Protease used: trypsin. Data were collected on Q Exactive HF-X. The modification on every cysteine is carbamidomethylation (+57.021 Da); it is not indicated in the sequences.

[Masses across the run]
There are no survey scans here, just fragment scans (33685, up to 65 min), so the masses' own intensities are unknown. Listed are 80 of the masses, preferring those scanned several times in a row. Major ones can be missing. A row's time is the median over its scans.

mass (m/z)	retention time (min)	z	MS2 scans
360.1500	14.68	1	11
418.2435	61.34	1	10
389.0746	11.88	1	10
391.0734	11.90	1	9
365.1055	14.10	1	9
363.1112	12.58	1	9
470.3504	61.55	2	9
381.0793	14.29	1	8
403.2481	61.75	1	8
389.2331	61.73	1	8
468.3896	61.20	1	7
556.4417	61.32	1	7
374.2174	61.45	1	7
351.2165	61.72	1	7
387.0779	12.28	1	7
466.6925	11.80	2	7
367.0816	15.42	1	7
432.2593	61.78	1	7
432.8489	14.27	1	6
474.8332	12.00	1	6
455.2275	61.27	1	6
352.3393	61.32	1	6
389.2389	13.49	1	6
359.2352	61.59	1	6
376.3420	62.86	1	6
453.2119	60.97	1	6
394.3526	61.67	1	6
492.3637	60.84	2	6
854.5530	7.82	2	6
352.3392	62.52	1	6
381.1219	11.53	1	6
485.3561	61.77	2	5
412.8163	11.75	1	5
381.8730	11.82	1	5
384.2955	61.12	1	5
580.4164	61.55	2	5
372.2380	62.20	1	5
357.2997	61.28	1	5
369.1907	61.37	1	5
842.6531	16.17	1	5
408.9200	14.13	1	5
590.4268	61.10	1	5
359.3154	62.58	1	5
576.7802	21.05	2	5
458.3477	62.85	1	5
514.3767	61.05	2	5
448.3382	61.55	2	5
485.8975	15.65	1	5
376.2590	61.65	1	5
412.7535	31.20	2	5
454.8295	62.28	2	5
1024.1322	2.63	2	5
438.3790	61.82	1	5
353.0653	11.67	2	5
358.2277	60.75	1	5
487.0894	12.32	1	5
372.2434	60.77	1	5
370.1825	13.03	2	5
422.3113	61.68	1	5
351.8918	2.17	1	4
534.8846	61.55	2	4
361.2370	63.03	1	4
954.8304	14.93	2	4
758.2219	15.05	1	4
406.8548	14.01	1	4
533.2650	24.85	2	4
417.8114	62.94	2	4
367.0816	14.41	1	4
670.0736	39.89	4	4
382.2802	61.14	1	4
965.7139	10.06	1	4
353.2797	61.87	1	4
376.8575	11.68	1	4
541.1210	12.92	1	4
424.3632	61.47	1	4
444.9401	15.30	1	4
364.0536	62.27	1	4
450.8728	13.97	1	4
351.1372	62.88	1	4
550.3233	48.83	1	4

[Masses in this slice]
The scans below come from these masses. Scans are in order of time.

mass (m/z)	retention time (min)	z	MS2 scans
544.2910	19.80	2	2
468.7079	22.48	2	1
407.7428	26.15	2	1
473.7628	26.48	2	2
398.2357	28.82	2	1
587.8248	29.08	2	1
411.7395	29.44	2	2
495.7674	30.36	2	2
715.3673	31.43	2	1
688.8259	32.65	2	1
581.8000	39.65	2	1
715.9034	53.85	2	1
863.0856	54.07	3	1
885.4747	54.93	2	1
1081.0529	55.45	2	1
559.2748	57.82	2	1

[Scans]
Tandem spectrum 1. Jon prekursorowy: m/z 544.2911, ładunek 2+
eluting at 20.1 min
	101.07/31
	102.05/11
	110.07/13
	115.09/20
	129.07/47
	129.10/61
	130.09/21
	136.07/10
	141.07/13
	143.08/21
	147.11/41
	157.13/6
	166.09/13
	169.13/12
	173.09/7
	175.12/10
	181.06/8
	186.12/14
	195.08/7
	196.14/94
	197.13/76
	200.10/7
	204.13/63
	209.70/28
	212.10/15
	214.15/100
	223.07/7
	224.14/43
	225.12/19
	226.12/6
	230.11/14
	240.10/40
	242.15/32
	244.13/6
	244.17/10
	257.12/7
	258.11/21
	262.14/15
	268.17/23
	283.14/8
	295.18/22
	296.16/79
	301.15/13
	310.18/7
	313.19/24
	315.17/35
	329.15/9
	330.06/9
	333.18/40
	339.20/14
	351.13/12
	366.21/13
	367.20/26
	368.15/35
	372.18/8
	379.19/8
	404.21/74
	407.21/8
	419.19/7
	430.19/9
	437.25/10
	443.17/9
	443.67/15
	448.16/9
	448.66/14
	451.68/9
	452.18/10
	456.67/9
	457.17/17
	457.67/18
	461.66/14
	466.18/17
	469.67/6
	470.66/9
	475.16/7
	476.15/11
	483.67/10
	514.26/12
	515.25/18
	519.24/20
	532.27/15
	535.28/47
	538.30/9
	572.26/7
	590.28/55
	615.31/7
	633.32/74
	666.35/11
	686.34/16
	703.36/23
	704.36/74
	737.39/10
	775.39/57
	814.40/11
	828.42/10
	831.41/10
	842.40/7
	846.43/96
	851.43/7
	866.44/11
Proposed sequence: QLAAATQAEGK - confident, 99%
Marked peaks: a1 = 101.07; imm(E) = 102.05; AA-CO internal = 115.09; y1-H2O = 129.10; y1-NH3 = 130.09; AA internal = 143.08; y1 = 147.11; AT internal = 173.09; y2-H2O = 186.12; QA internal = 200.10; y2 = 204.13; TQ-H2O internal = 212.10; a2 = 214.15; b2-H2O = 224.14; b2-NH3 = 225.12; AAT-H2O internal = 226.12; TQ internal = 230.11; AEG-H2O internal = 240.10; b2 = 242.15; AAT internal = 244.13; AEG internal = 258.11; ATQ-H2O internal = 283.14; b3-H2O = 295.18; b3-NH3 = 296.16; ATQ internal = 301.15; b3 = 313.19; y3-H2O = 315.17; QAE internal = 329.15; y3 = 333.18; b4-H2O = 366.21; b4-NH3 = 367.20; AATQ internal = 372.18; y8-H2O^2 = 379.19; y4 = 404.21; TQAE internal = 430.19; b5-H2O = 437.25; y5-H2O = 514.26; y5-NH3 = 515.25; y5 = 532.27; p-H2O^2 = 535.28; b6-H2O = 538.30; y6-H2O = 615.31; y6 = 633.32; b7-H2O = 666.35; y7-H2O = 686.34; y7 = 704.36; b8-H2O = 737.39; y8 = 775.39; y9-H2O = 828.42; y9 = 846.43; b9-H2O = 866.44

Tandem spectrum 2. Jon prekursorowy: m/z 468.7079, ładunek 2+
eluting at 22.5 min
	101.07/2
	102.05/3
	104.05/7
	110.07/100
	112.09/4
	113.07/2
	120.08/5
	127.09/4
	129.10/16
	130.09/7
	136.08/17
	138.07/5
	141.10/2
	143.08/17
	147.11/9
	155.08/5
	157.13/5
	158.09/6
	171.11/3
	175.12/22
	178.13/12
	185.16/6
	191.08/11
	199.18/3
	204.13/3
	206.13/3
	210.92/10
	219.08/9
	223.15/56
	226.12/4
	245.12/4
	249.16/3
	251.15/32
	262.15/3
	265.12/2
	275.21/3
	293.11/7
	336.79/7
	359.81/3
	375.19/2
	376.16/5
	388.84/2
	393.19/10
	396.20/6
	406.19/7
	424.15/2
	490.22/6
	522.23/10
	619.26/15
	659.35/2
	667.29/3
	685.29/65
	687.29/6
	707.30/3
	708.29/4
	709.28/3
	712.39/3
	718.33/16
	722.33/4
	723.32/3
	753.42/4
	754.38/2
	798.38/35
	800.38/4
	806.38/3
Proposed sequence: SMVEDAER - fairly confident, 90%
Marked peaks: imm(E) = 102.05; imm(M) = 104.05; imm(R-NH3) = 112.09; y1-NH3 = 158.09; y1 = 175.12; a2 = 191.08; b2 = 219.08; y3 = 375.19; y4 = 490.22; y5 = 619.26; y6 = 718.33

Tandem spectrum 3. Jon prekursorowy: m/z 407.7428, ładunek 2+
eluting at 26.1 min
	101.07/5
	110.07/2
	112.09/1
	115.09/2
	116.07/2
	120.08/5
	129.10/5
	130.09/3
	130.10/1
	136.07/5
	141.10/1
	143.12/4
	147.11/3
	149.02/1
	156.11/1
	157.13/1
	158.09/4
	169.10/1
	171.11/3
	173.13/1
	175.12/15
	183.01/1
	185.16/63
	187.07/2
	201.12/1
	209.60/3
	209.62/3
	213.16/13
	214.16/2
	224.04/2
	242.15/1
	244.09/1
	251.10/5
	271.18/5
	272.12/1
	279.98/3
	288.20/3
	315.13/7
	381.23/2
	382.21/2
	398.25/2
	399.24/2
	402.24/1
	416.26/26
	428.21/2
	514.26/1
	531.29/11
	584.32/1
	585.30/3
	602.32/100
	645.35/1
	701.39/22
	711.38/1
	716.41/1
Proposed sequence: LVADQIR - fairly confident, 95%
Marked peaks: imm(Q) = 101.07; imm(R-NH3) = 112.09; VA-CO internal = 143.12; y1-NH3 = 158.09; VA internal = 171.11; y1 = 175.12; a2 = 185.16; AD internal = 187.07; b2 = 213.16; QI internal = 242.15; DQ internal = 244.09; y2-NH3 = 271.18; y2 = 288.20; ADQ internal = 315.13; y3-H2O = 398.25; y3 = 416.26; ADQI internal = 428.21; y4-NH3 = 514.26; y4 = 531.29; y5-H2O = 584.32; y5-NH3 = 585.30; y5 = 602.32; y6 = 701.39

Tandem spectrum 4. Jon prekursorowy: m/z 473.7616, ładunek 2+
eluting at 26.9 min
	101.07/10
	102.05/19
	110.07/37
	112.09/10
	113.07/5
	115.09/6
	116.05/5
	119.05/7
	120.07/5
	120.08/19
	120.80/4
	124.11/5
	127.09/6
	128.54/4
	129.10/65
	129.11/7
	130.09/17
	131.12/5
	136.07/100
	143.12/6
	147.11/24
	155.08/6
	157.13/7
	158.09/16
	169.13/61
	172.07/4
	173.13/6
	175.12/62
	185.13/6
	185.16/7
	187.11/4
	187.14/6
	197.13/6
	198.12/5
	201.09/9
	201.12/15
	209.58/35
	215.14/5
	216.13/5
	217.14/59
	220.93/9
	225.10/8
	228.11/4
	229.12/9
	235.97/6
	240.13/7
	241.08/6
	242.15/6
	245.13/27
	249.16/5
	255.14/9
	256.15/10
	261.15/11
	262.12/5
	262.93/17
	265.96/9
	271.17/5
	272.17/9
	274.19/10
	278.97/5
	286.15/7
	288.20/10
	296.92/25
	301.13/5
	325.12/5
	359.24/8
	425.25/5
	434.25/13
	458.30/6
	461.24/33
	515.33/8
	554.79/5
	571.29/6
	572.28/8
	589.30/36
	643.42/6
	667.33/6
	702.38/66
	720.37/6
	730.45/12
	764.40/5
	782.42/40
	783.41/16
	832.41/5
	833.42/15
Proposed sequence: LMLQSAQR - confident, 99%
Marked peaks: imm(Q) = 101.07; imm(R-NH3) = 112.09; imm(R) = 129.11; y1-NH3 = 158.09; y1 = 175.12; a2 = 217.14; b2 = 245.13; y2-NH3 = 286.15; y4 = 461.24; y5-H2O = 571.29; y5-NH3 = 572.28; y5 = 589.30; y6 = 702.38; y7 = 833.42

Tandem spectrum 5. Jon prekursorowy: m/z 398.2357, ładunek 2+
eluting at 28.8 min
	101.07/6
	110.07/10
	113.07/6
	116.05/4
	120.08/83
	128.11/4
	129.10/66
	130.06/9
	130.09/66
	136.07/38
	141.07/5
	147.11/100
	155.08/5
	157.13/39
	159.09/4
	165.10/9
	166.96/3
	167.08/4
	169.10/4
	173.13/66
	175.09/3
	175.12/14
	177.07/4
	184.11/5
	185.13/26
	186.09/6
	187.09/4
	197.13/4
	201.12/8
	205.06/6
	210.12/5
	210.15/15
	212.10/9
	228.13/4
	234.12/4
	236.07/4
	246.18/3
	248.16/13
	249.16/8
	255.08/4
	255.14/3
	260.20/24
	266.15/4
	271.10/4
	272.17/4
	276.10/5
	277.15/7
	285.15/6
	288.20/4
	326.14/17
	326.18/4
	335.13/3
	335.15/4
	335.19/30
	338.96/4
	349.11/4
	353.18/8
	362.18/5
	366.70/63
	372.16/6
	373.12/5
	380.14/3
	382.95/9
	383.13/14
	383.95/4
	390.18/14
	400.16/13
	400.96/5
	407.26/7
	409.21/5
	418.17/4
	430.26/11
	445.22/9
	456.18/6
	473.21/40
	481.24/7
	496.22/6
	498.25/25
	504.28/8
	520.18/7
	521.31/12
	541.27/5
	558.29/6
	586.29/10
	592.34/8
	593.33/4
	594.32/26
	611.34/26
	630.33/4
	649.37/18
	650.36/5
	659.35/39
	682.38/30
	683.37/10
Proposed sequence: LAIYSTK - confident, 99%
Marked peaks: y1-H2O = 129.10; y1-NH3 = 130.09; imm(Y) = 136.07; y1 = 147.11; a2 = 157.13; b2 = 185.13; y2 = 248.16; y3 = 335.19; y4 = 498.25; y5-H2O = 593.33; y5 = 611.34; y6 = 682.38

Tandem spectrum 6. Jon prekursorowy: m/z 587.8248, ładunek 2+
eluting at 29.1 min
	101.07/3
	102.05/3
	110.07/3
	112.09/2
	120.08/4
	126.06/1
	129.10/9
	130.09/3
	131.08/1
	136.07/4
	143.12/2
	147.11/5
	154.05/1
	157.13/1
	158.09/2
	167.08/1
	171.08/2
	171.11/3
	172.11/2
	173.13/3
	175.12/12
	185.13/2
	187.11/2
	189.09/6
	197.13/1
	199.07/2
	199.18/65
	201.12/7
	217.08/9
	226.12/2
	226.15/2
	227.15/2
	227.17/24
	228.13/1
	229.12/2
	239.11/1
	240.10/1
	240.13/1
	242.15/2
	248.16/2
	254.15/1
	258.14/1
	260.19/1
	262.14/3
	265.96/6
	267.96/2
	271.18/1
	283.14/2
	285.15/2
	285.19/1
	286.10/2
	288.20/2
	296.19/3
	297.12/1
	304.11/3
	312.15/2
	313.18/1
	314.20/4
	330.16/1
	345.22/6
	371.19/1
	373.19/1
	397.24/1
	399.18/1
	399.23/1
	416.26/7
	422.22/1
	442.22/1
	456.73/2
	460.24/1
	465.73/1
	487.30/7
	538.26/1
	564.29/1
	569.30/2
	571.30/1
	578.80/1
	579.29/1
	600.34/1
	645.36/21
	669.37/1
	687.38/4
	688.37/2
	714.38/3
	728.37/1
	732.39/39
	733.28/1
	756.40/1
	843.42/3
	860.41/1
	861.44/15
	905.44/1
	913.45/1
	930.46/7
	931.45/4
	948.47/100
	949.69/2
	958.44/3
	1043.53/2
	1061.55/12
Proposed sequence: ILSESGTAAGIR - confident, 99%
Marked peaks: imm(E) = 102.05; imm(R-NH3) = 112.09; GI-CO internal = 143.12; y1-NH3 = 158.09; GI internal = 171.11; LS-CO internal = 173.13; y1 = 175.12; SE-CO internal = 189.09; SE-H2O internal = 199.07; a2 = 199.18; LS internal = 201.12; SE internal = 217.08; b2 = 227.17; AGI internal = 242.15; y2-NH3 = 271.18; SES-H2O internal = 286.10; y2 = 288.20; b3-H2O = 296.19; SES internal = 304.11; LSE-H2O internal = 312.15; AAGI internal = 313.18; b3 = 314.20; LSE internal = 330.16; y3 = 345.22; y4-NH3 = 399.23; y4 = 416.26; y9-H2O^2 = 422.22; y10-H2O^2 = 465.73; y5 = 487.30; y7 = 645.36; y8-H2O = 714.38; y8 = 732.39; y9-H2O = 843.42; y9 = 861.44; y10-H2O = 930.46; y10 = 948.47; y11-H2O = 1043.53; y11 = 1061.55

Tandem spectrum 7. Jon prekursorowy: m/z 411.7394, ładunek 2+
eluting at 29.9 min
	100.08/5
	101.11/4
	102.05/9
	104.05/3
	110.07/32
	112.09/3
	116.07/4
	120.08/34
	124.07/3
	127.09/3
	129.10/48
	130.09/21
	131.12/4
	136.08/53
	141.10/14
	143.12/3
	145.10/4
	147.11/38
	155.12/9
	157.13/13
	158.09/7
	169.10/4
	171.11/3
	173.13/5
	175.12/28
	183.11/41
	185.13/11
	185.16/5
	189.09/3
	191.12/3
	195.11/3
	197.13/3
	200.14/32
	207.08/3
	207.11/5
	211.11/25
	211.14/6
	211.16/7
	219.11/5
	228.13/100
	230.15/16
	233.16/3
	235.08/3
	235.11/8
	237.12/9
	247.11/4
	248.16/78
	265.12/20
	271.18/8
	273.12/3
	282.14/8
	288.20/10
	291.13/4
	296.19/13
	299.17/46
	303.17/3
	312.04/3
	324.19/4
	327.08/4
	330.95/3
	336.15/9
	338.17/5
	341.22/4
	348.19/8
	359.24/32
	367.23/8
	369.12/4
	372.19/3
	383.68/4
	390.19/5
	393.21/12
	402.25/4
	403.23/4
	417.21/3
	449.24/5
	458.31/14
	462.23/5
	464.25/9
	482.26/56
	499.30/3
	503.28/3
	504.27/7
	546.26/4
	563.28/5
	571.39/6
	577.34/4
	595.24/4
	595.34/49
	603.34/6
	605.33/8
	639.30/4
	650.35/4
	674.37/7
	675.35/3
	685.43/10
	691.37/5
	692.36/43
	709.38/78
Proposed sequence: INLAYTK - fairly confident, 95%
Marked peaks: imm(K) = 101.11; y1-H2O = 129.10; y1-NH3 = 130.09; imm(Y) = 136.08; y1 = 147.11; LA-CO internal = 157.13; LA internal = 185.13; a2 = 200.14; AY-CO internal = 207.11; b2-NH3 = 211.11; b2 = 228.13; y2-H2O = 230.15; AY internal = 235.11; YT-CO internal = 237.12; YT-H2O internal = 247.11; y2 = 248.16; YT internal = 265.12; NLA internal = 299.17; b3-NH3 = 324.19; AYT internal = 336.15; b3 = 341.22; LAY internal = 348.19; y3-H2O = 393.21; LAYT internal = 449.24; y4-H2O = 464.25; y4 = 482.26; y5 = 595.34; y6-H2O = 691.37; y6-NH3 = 692.36; y6 = 709.38

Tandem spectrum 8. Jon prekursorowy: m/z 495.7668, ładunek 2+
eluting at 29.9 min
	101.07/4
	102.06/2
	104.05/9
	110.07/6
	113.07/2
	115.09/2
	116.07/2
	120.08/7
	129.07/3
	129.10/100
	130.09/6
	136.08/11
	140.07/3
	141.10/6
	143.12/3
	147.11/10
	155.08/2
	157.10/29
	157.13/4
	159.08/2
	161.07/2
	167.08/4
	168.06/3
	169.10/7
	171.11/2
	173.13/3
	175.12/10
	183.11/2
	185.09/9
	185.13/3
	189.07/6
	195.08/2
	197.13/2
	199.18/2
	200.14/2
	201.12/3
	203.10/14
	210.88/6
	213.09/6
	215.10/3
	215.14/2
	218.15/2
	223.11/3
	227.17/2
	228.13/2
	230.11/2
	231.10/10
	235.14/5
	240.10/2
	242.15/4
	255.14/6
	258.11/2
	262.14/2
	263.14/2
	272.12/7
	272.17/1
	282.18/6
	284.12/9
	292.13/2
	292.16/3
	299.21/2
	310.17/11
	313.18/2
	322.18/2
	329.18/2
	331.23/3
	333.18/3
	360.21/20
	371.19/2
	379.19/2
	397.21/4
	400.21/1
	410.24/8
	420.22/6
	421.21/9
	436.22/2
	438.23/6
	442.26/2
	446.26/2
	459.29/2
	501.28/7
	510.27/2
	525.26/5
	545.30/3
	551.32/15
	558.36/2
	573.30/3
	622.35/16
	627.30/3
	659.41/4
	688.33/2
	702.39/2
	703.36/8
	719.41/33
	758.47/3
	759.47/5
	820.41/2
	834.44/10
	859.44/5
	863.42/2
Proposed sequence: GVDPALQYK - confident, 99%
Marked peaks: imm(Q) = 101.07; a2 = 129.10; y1-NH3 = 130.09; imm(Y) = 136.08; PA-CO internal = 141.10; y1 = 147.11; b2 = 157.10; AL-CO internal = 157.13; PA internal = 169.10; DP-CO internal = 185.09; AL internal = 185.13; DP internal = 213.09; VD internal = 215.10; LQ internal = 242.15; b3 = 272.12; PAL internal = 282.18; DPA internal = 284.12; QY internal = 292.13; y2-H2O = 292.16; y2 = 310.17; ALQ internal = 313.18; y6^2 = 360.21; DPAL internal = 397.21; PALQ internal = 410.24; y3-H2O = 420.22; y3-NH3 = 421.21; y3 = 438.23; y4 = 551.32; PALQY internal = 573.30; y5 = 622.35; y6 = 719.41; y7 = 834.44

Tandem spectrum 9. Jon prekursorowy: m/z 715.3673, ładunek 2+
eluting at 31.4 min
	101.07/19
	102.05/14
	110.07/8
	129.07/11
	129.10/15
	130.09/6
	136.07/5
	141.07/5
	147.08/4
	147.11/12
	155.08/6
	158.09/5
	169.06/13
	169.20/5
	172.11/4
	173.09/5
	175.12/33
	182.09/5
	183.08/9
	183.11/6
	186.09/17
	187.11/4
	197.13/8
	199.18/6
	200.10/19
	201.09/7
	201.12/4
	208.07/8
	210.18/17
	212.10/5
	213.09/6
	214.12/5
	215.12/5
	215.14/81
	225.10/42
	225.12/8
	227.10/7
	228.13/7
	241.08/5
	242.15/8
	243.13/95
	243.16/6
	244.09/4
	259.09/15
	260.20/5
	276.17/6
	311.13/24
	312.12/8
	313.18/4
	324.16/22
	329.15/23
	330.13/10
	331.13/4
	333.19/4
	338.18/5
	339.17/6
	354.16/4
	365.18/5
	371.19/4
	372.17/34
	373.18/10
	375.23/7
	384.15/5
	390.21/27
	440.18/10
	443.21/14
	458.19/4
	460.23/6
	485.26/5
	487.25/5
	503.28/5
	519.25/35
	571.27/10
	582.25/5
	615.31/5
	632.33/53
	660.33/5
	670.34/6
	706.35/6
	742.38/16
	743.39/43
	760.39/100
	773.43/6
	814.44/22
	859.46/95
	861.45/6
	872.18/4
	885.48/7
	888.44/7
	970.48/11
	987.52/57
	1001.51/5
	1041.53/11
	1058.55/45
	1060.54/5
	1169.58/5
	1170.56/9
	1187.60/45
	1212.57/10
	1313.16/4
Proposed sequence: LEEAQVQLENTR - confident, 99%
Marked peaks: imm(Q) = 101.07; imm(E) = 102.05; y1-NH3 = 158.09; AQ-CO internal = 172.11; EA-CO internal = 173.09; y1 = 175.12; EA-H2O internal = 183.08; AQ internal = 200.10; EA internal = 201.09; a2 = 215.14; b2-H2O = 225.12; QV internal = 228.13; EE-H2O internal = 241.08; QL internal = 242.15; b2 = 243.13; EN internal = 244.09; EE internal = 259.09; y2 = 276.17; EAQ-H2O internal = 311.13; EEA-H2O internal = 312.12; EAQ internal = 329.15; EEA internal = 330.13; b3-H2O = 354.16; QLE internal = 371.19; b3 = 372.17; y3-NH3 = 373.18; y3 = 390.21; b4 = 443.21; EEAQ internal = 458.19; y8-H2O^2 = 485.26; y4 = 519.25; b5 = 571.27; y5-NH3 = 615.31; y5 = 632.33; b6 = 670.34; p-H2O^2 = 706.35; y6-H2O = 742.38; y6 = 760.39; y7 = 859.46; y8-NH3 = 970.48; y8 = 987.52; y9-NH3 = 1041.53; y9 = 1058.55; y10-H2O = 1169.58; y10-NH3 = 1170.56; y10 = 1187.60

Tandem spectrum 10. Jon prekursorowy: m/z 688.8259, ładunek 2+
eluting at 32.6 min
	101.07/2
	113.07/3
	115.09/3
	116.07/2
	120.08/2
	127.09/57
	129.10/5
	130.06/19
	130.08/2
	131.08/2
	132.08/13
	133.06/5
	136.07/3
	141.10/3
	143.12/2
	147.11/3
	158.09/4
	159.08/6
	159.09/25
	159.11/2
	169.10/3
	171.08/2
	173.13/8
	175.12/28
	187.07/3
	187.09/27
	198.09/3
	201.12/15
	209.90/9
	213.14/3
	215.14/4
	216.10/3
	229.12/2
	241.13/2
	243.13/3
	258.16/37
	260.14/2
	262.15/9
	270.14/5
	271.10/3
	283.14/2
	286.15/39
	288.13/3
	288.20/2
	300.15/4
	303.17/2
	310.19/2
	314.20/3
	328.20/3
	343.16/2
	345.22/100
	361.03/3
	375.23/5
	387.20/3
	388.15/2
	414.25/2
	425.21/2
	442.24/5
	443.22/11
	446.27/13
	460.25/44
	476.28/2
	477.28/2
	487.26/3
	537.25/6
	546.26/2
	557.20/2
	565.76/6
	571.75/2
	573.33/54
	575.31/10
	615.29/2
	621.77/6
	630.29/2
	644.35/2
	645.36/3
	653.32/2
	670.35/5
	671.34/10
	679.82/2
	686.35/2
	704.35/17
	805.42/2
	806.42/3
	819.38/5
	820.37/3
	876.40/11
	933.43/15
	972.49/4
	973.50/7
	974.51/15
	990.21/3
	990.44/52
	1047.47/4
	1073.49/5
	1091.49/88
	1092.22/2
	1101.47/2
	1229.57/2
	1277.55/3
Proposed sequence: VWTGGGDEEALSR - confident, 99%
Marked peaks: TG-CO internal = 131.08; y1-NH3 = 158.09; TG internal = 159.08; imm(W) = 159.09; LS-CO internal = 173.13; y1 = 175.12; TGG-H2O internal = 198.09; LS internal = 201.12; TGG internal = 216.10; a2 = 258.16; y2 = 262.15; b2 = 286.15; WT internal = 288.13; y3 = 375.23; b3 = 387.20; y4 = 446.27; y11-H2O^2 = 537.25; y11^2 = 546.26; y5 = 575.31; y12-H2O^2 = 630.29; p-H2O^2 = 679.82; y6-H2O = 686.35; y6 = 704.35; y7 = 819.38; y8 = 876.40; y9 = 933.43; y10 = 990.44; y11-H2O = 1073.49; y11 = 1091.49

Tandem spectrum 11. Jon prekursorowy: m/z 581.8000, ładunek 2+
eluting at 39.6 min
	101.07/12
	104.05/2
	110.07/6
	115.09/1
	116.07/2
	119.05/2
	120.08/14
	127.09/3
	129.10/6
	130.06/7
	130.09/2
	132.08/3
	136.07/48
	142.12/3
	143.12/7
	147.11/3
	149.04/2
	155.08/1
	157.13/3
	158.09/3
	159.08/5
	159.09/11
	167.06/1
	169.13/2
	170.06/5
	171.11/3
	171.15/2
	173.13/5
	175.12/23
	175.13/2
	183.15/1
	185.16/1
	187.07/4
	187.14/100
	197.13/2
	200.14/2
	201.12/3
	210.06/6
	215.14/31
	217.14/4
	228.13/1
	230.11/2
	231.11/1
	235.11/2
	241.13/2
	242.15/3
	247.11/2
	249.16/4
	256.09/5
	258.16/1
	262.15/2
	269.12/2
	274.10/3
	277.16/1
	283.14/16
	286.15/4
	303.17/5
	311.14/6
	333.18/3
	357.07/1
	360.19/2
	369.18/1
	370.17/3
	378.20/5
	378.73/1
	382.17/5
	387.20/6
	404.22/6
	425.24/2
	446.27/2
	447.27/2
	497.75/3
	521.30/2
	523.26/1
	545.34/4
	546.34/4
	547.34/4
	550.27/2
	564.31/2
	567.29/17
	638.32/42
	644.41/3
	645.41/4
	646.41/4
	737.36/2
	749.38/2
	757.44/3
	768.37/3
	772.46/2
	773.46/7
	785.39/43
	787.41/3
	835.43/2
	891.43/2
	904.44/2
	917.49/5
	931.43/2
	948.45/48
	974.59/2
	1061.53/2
Proposed sequence: TLYFAYTQR - confident, 99%
Marked peaks: imm(Q) = 101.07; imm(F) = 120.08; imm(Y) = 136.07; y1-NH3 = 158.09; y1 = 175.12; a2 = 187.14; b2-H2O = 197.13; b2 = 215.14; TQ internal = 230.11; AY internal = 235.11; LY-CO internal = 249.16; LY internal = 277.16; YF-CO internal = 283.14; y2-NH3 = 286.15; y2 = 303.17; YF internal = 311.14; b3-H2O = 360.19; b3 = 378.20; YFA internal = 382.17; y3-NH3 = 387.20; y3 = 404.22; y4 = 567.29; y5 = 638.32; y6-NH3 = 768.37; y6 = 785.39; y7-NH3 = 931.43; y7 = 948.45; y8 = 1061.53

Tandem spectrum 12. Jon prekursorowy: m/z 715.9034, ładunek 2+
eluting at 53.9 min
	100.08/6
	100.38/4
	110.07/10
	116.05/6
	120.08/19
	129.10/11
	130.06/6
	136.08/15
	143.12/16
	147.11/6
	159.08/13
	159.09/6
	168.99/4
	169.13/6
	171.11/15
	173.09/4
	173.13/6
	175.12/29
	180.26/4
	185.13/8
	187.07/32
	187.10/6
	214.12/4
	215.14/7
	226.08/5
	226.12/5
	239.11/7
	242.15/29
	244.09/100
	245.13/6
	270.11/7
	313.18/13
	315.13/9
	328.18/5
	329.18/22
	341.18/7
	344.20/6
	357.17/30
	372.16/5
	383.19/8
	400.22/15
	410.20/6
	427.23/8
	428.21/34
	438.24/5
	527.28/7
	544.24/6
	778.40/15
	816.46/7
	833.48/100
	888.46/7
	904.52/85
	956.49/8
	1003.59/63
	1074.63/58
Proposed sequence: DAGLAVAPFVTLTR - confident, 99%
Marked peaks: imm(F) = 120.08; GL-CO internal = 143.12; a2 = 159.08; GL internal = 171.11; y1 = 175.12; LA internal = 185.13; b2 = 187.07; TL internal = 215.14; b3-H2O = 226.08; AGL internal = 242.15; b3 = 244.09; PF internal = 245.13; AGLA internal = 313.18; a4 = 329.18; PFV internal = 344.20; b4 = 357.17; a5 = 400.22; b5-H2O = 410.20; b5 = 428.21; b6 = 527.28; y7-NH3 = 816.46; y7 = 833.48; y8 = 904.52; y9 = 1003.59; y10 = 1074.63

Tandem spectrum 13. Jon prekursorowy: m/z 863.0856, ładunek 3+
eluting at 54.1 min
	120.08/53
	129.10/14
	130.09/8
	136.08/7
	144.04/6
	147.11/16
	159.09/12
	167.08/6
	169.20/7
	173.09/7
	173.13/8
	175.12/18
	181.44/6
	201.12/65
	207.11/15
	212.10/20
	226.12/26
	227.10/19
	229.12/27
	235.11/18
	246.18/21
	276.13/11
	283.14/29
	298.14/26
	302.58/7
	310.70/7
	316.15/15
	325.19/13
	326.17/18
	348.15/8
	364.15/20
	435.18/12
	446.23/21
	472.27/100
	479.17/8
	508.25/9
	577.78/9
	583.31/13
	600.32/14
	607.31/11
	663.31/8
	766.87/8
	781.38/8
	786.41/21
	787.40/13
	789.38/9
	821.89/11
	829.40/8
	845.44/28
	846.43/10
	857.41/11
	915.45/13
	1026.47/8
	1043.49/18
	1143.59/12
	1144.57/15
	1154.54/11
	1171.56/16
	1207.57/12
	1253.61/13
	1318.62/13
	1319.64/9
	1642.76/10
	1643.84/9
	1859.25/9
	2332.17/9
Proposed sequence: DISFEAPNAPQVFQQEWQPEVK - confident, 99%
Marked peaks: imm(F) = 120.08; y1-H2O = 129.10; y1-NH3 = 130.09; y1 = 147.11; imm(W) = 159.09; a2 = 201.12; SF-CO internal = 207.11; PN internal = 212.10; PQ internal = 226.12; PE internal = 227.10; b2 = 229.12; SF internal = 235.11; y2 = 246.18; FQ internal = 276.13; APN internal = 283.14; b3-H2O = 298.14; b3 = 316.15; PQV internal = 325.19; PEV internal = 326.17; FEA internal = 348.15; SFE internal = 364.15; SFEA internal = 435.18; y4 = 472.27; PNAPQ internal = 508.25; y9-NH3^2 = 577.78; y5-NH3 = 583.31; y5 = 600.32; PNAPQV internal = 607.31; b6 = 663.31; y6 = 786.41; y13^2 = 821.89; p-NH3^3 = 857.41; y7 = 915.45; y8-NH3 = 1026.47; y8 = 1043.49; y9-NH3 = 1154.54; y9 = 1171.56; y10 = 1318.62

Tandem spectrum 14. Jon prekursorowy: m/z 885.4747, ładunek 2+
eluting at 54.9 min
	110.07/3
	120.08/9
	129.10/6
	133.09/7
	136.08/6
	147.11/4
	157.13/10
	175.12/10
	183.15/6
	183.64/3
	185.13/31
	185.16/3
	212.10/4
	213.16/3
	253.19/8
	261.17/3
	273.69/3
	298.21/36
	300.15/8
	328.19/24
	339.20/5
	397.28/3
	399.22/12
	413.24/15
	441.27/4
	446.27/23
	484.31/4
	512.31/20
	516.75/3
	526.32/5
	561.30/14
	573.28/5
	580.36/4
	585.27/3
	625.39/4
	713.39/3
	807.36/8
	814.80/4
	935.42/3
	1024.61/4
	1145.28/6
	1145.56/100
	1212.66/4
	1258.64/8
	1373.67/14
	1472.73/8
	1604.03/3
Proposed sequence: ALIVDIPLQMDDGTIR - confident, 99%
Marked peaks: a2 = 157.13; y1 = 175.12; b2 = 185.13; IV-CO internal = 185.16; IV internal = 213.16; b3 = 298.21; IVD internal = 328.19; PLQ internal = 339.20; b4 = 397.28; LIVD internal = 441.27; y4 = 446.27; a5 = 484.31; b5 = 512.31; y5 = 561.30; y10^2 = 573.28; PLQMD internal = 585.27; b6 = 625.39; y7 = 807.36; y8 = 935.42; y10 = 1145.56; y11 = 1258.64; y12 = 1373.67; y13 = 1472.73

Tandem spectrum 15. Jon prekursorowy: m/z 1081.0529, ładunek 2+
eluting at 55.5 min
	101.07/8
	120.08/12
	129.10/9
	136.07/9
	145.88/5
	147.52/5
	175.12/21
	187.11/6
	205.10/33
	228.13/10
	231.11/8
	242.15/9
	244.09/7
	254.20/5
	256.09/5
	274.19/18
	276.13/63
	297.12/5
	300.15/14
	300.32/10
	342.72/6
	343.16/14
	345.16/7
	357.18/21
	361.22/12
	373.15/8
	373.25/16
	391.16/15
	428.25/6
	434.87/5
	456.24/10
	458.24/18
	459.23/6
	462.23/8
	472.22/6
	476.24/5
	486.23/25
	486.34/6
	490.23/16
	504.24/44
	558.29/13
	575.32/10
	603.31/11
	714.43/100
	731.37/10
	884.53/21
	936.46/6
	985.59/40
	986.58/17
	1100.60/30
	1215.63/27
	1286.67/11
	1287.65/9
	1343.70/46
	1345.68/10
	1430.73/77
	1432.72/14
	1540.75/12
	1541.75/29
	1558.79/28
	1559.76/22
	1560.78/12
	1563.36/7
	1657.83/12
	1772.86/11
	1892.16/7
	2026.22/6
Proposed sequence: FGALDVQSGADDTGLPMLVVR - confident, 99%
Marked peaks: imm(Q) = 101.07; imm(F) = 120.08; y1 = 175.12; b2 = 205.10; VQ internal = 228.13; GAL internal = 242.15; GAD internal = 244.09; y2 = 274.19; b3 = 276.13; ALD internal = 300.15; DVQ internal = 343.16; GALD internal = 357.18; y3 = 373.25; LDVQ internal = 456.24; b5-H2O = 486.23; y4 = 486.34; b5 = 504.24; a6 = 575.32; b6 = 603.31; y6 = 714.43; b7 = 731.37; y8 = 884.53; y9 = 985.59; y10 = 1100.60; y11 = 1215.63; y12 = 1286.67; y13 = 1343.70; y14 = 1430.73; y15-H2O = 1540.75; y15-NH3 = 1541.75; y15 = 1558.79; y16 = 1657.83; y17 = 1772.86

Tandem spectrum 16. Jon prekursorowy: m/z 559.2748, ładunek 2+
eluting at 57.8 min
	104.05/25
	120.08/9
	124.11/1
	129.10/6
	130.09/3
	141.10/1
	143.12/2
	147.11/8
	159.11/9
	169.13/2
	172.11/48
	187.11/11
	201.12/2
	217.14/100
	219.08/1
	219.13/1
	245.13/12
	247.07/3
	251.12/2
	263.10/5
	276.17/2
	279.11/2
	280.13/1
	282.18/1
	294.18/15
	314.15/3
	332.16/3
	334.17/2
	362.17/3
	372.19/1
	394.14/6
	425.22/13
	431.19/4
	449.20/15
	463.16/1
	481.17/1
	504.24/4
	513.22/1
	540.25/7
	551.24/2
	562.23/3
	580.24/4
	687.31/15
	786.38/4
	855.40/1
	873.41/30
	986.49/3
Proposed sequence: MISVFDMFK - confident, 99%
Marked peaks: imm(M) = 104.05; imm(F) = 120.08; y1-H2O = 129.10; y1-NH3 = 130.09; y1 = 147.11; SV-CO internal = 159.11; SV internal = 187.11; IS internal = 201.12; a2 = 217.14; DM-CO internal = 219.08; b2 = 245.13; DM internal = 247.07; MF-CO internal = 251.12; FD internal = 263.10; y2-H2O = 276.17; MF internal = 279.11; y2 = 294.18; b3-H2O = 314.15; b3 = 332.16; SVF internal = 334.17; VFD internal = 362.17; FDM internal = 394.14; y3 = 425.22; SVFD internal = 449.20; y4 = 540.25; y5 = 687.31; y6 = 786.38; y7-H2O = 855.40; y7 = 873.41; y8 = 986.49

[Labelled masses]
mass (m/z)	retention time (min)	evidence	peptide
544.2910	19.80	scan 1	QLAAATQAEGK
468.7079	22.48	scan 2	SMVEDAER
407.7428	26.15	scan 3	LVADQIR
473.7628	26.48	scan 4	LMLQSAQR
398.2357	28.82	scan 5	LAIYSTK
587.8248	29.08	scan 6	ILSESGTAAGIR
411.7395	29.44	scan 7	INLAYTK
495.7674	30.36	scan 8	GVDPALQYK
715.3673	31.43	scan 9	LEEAQVQLENTR
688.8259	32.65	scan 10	VWTGGGDEEALSR
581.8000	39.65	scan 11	TLYFAYTQR
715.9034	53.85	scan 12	DAGLAVAPFVTLTR
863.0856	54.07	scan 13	DISFEAPNAPQVFQQEWQPEVK
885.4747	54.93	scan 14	ALIVDIPLQMDDGTIR
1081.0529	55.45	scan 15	FGALDVQSGADDTGLPMLVVR
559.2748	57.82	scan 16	MISVFDMFK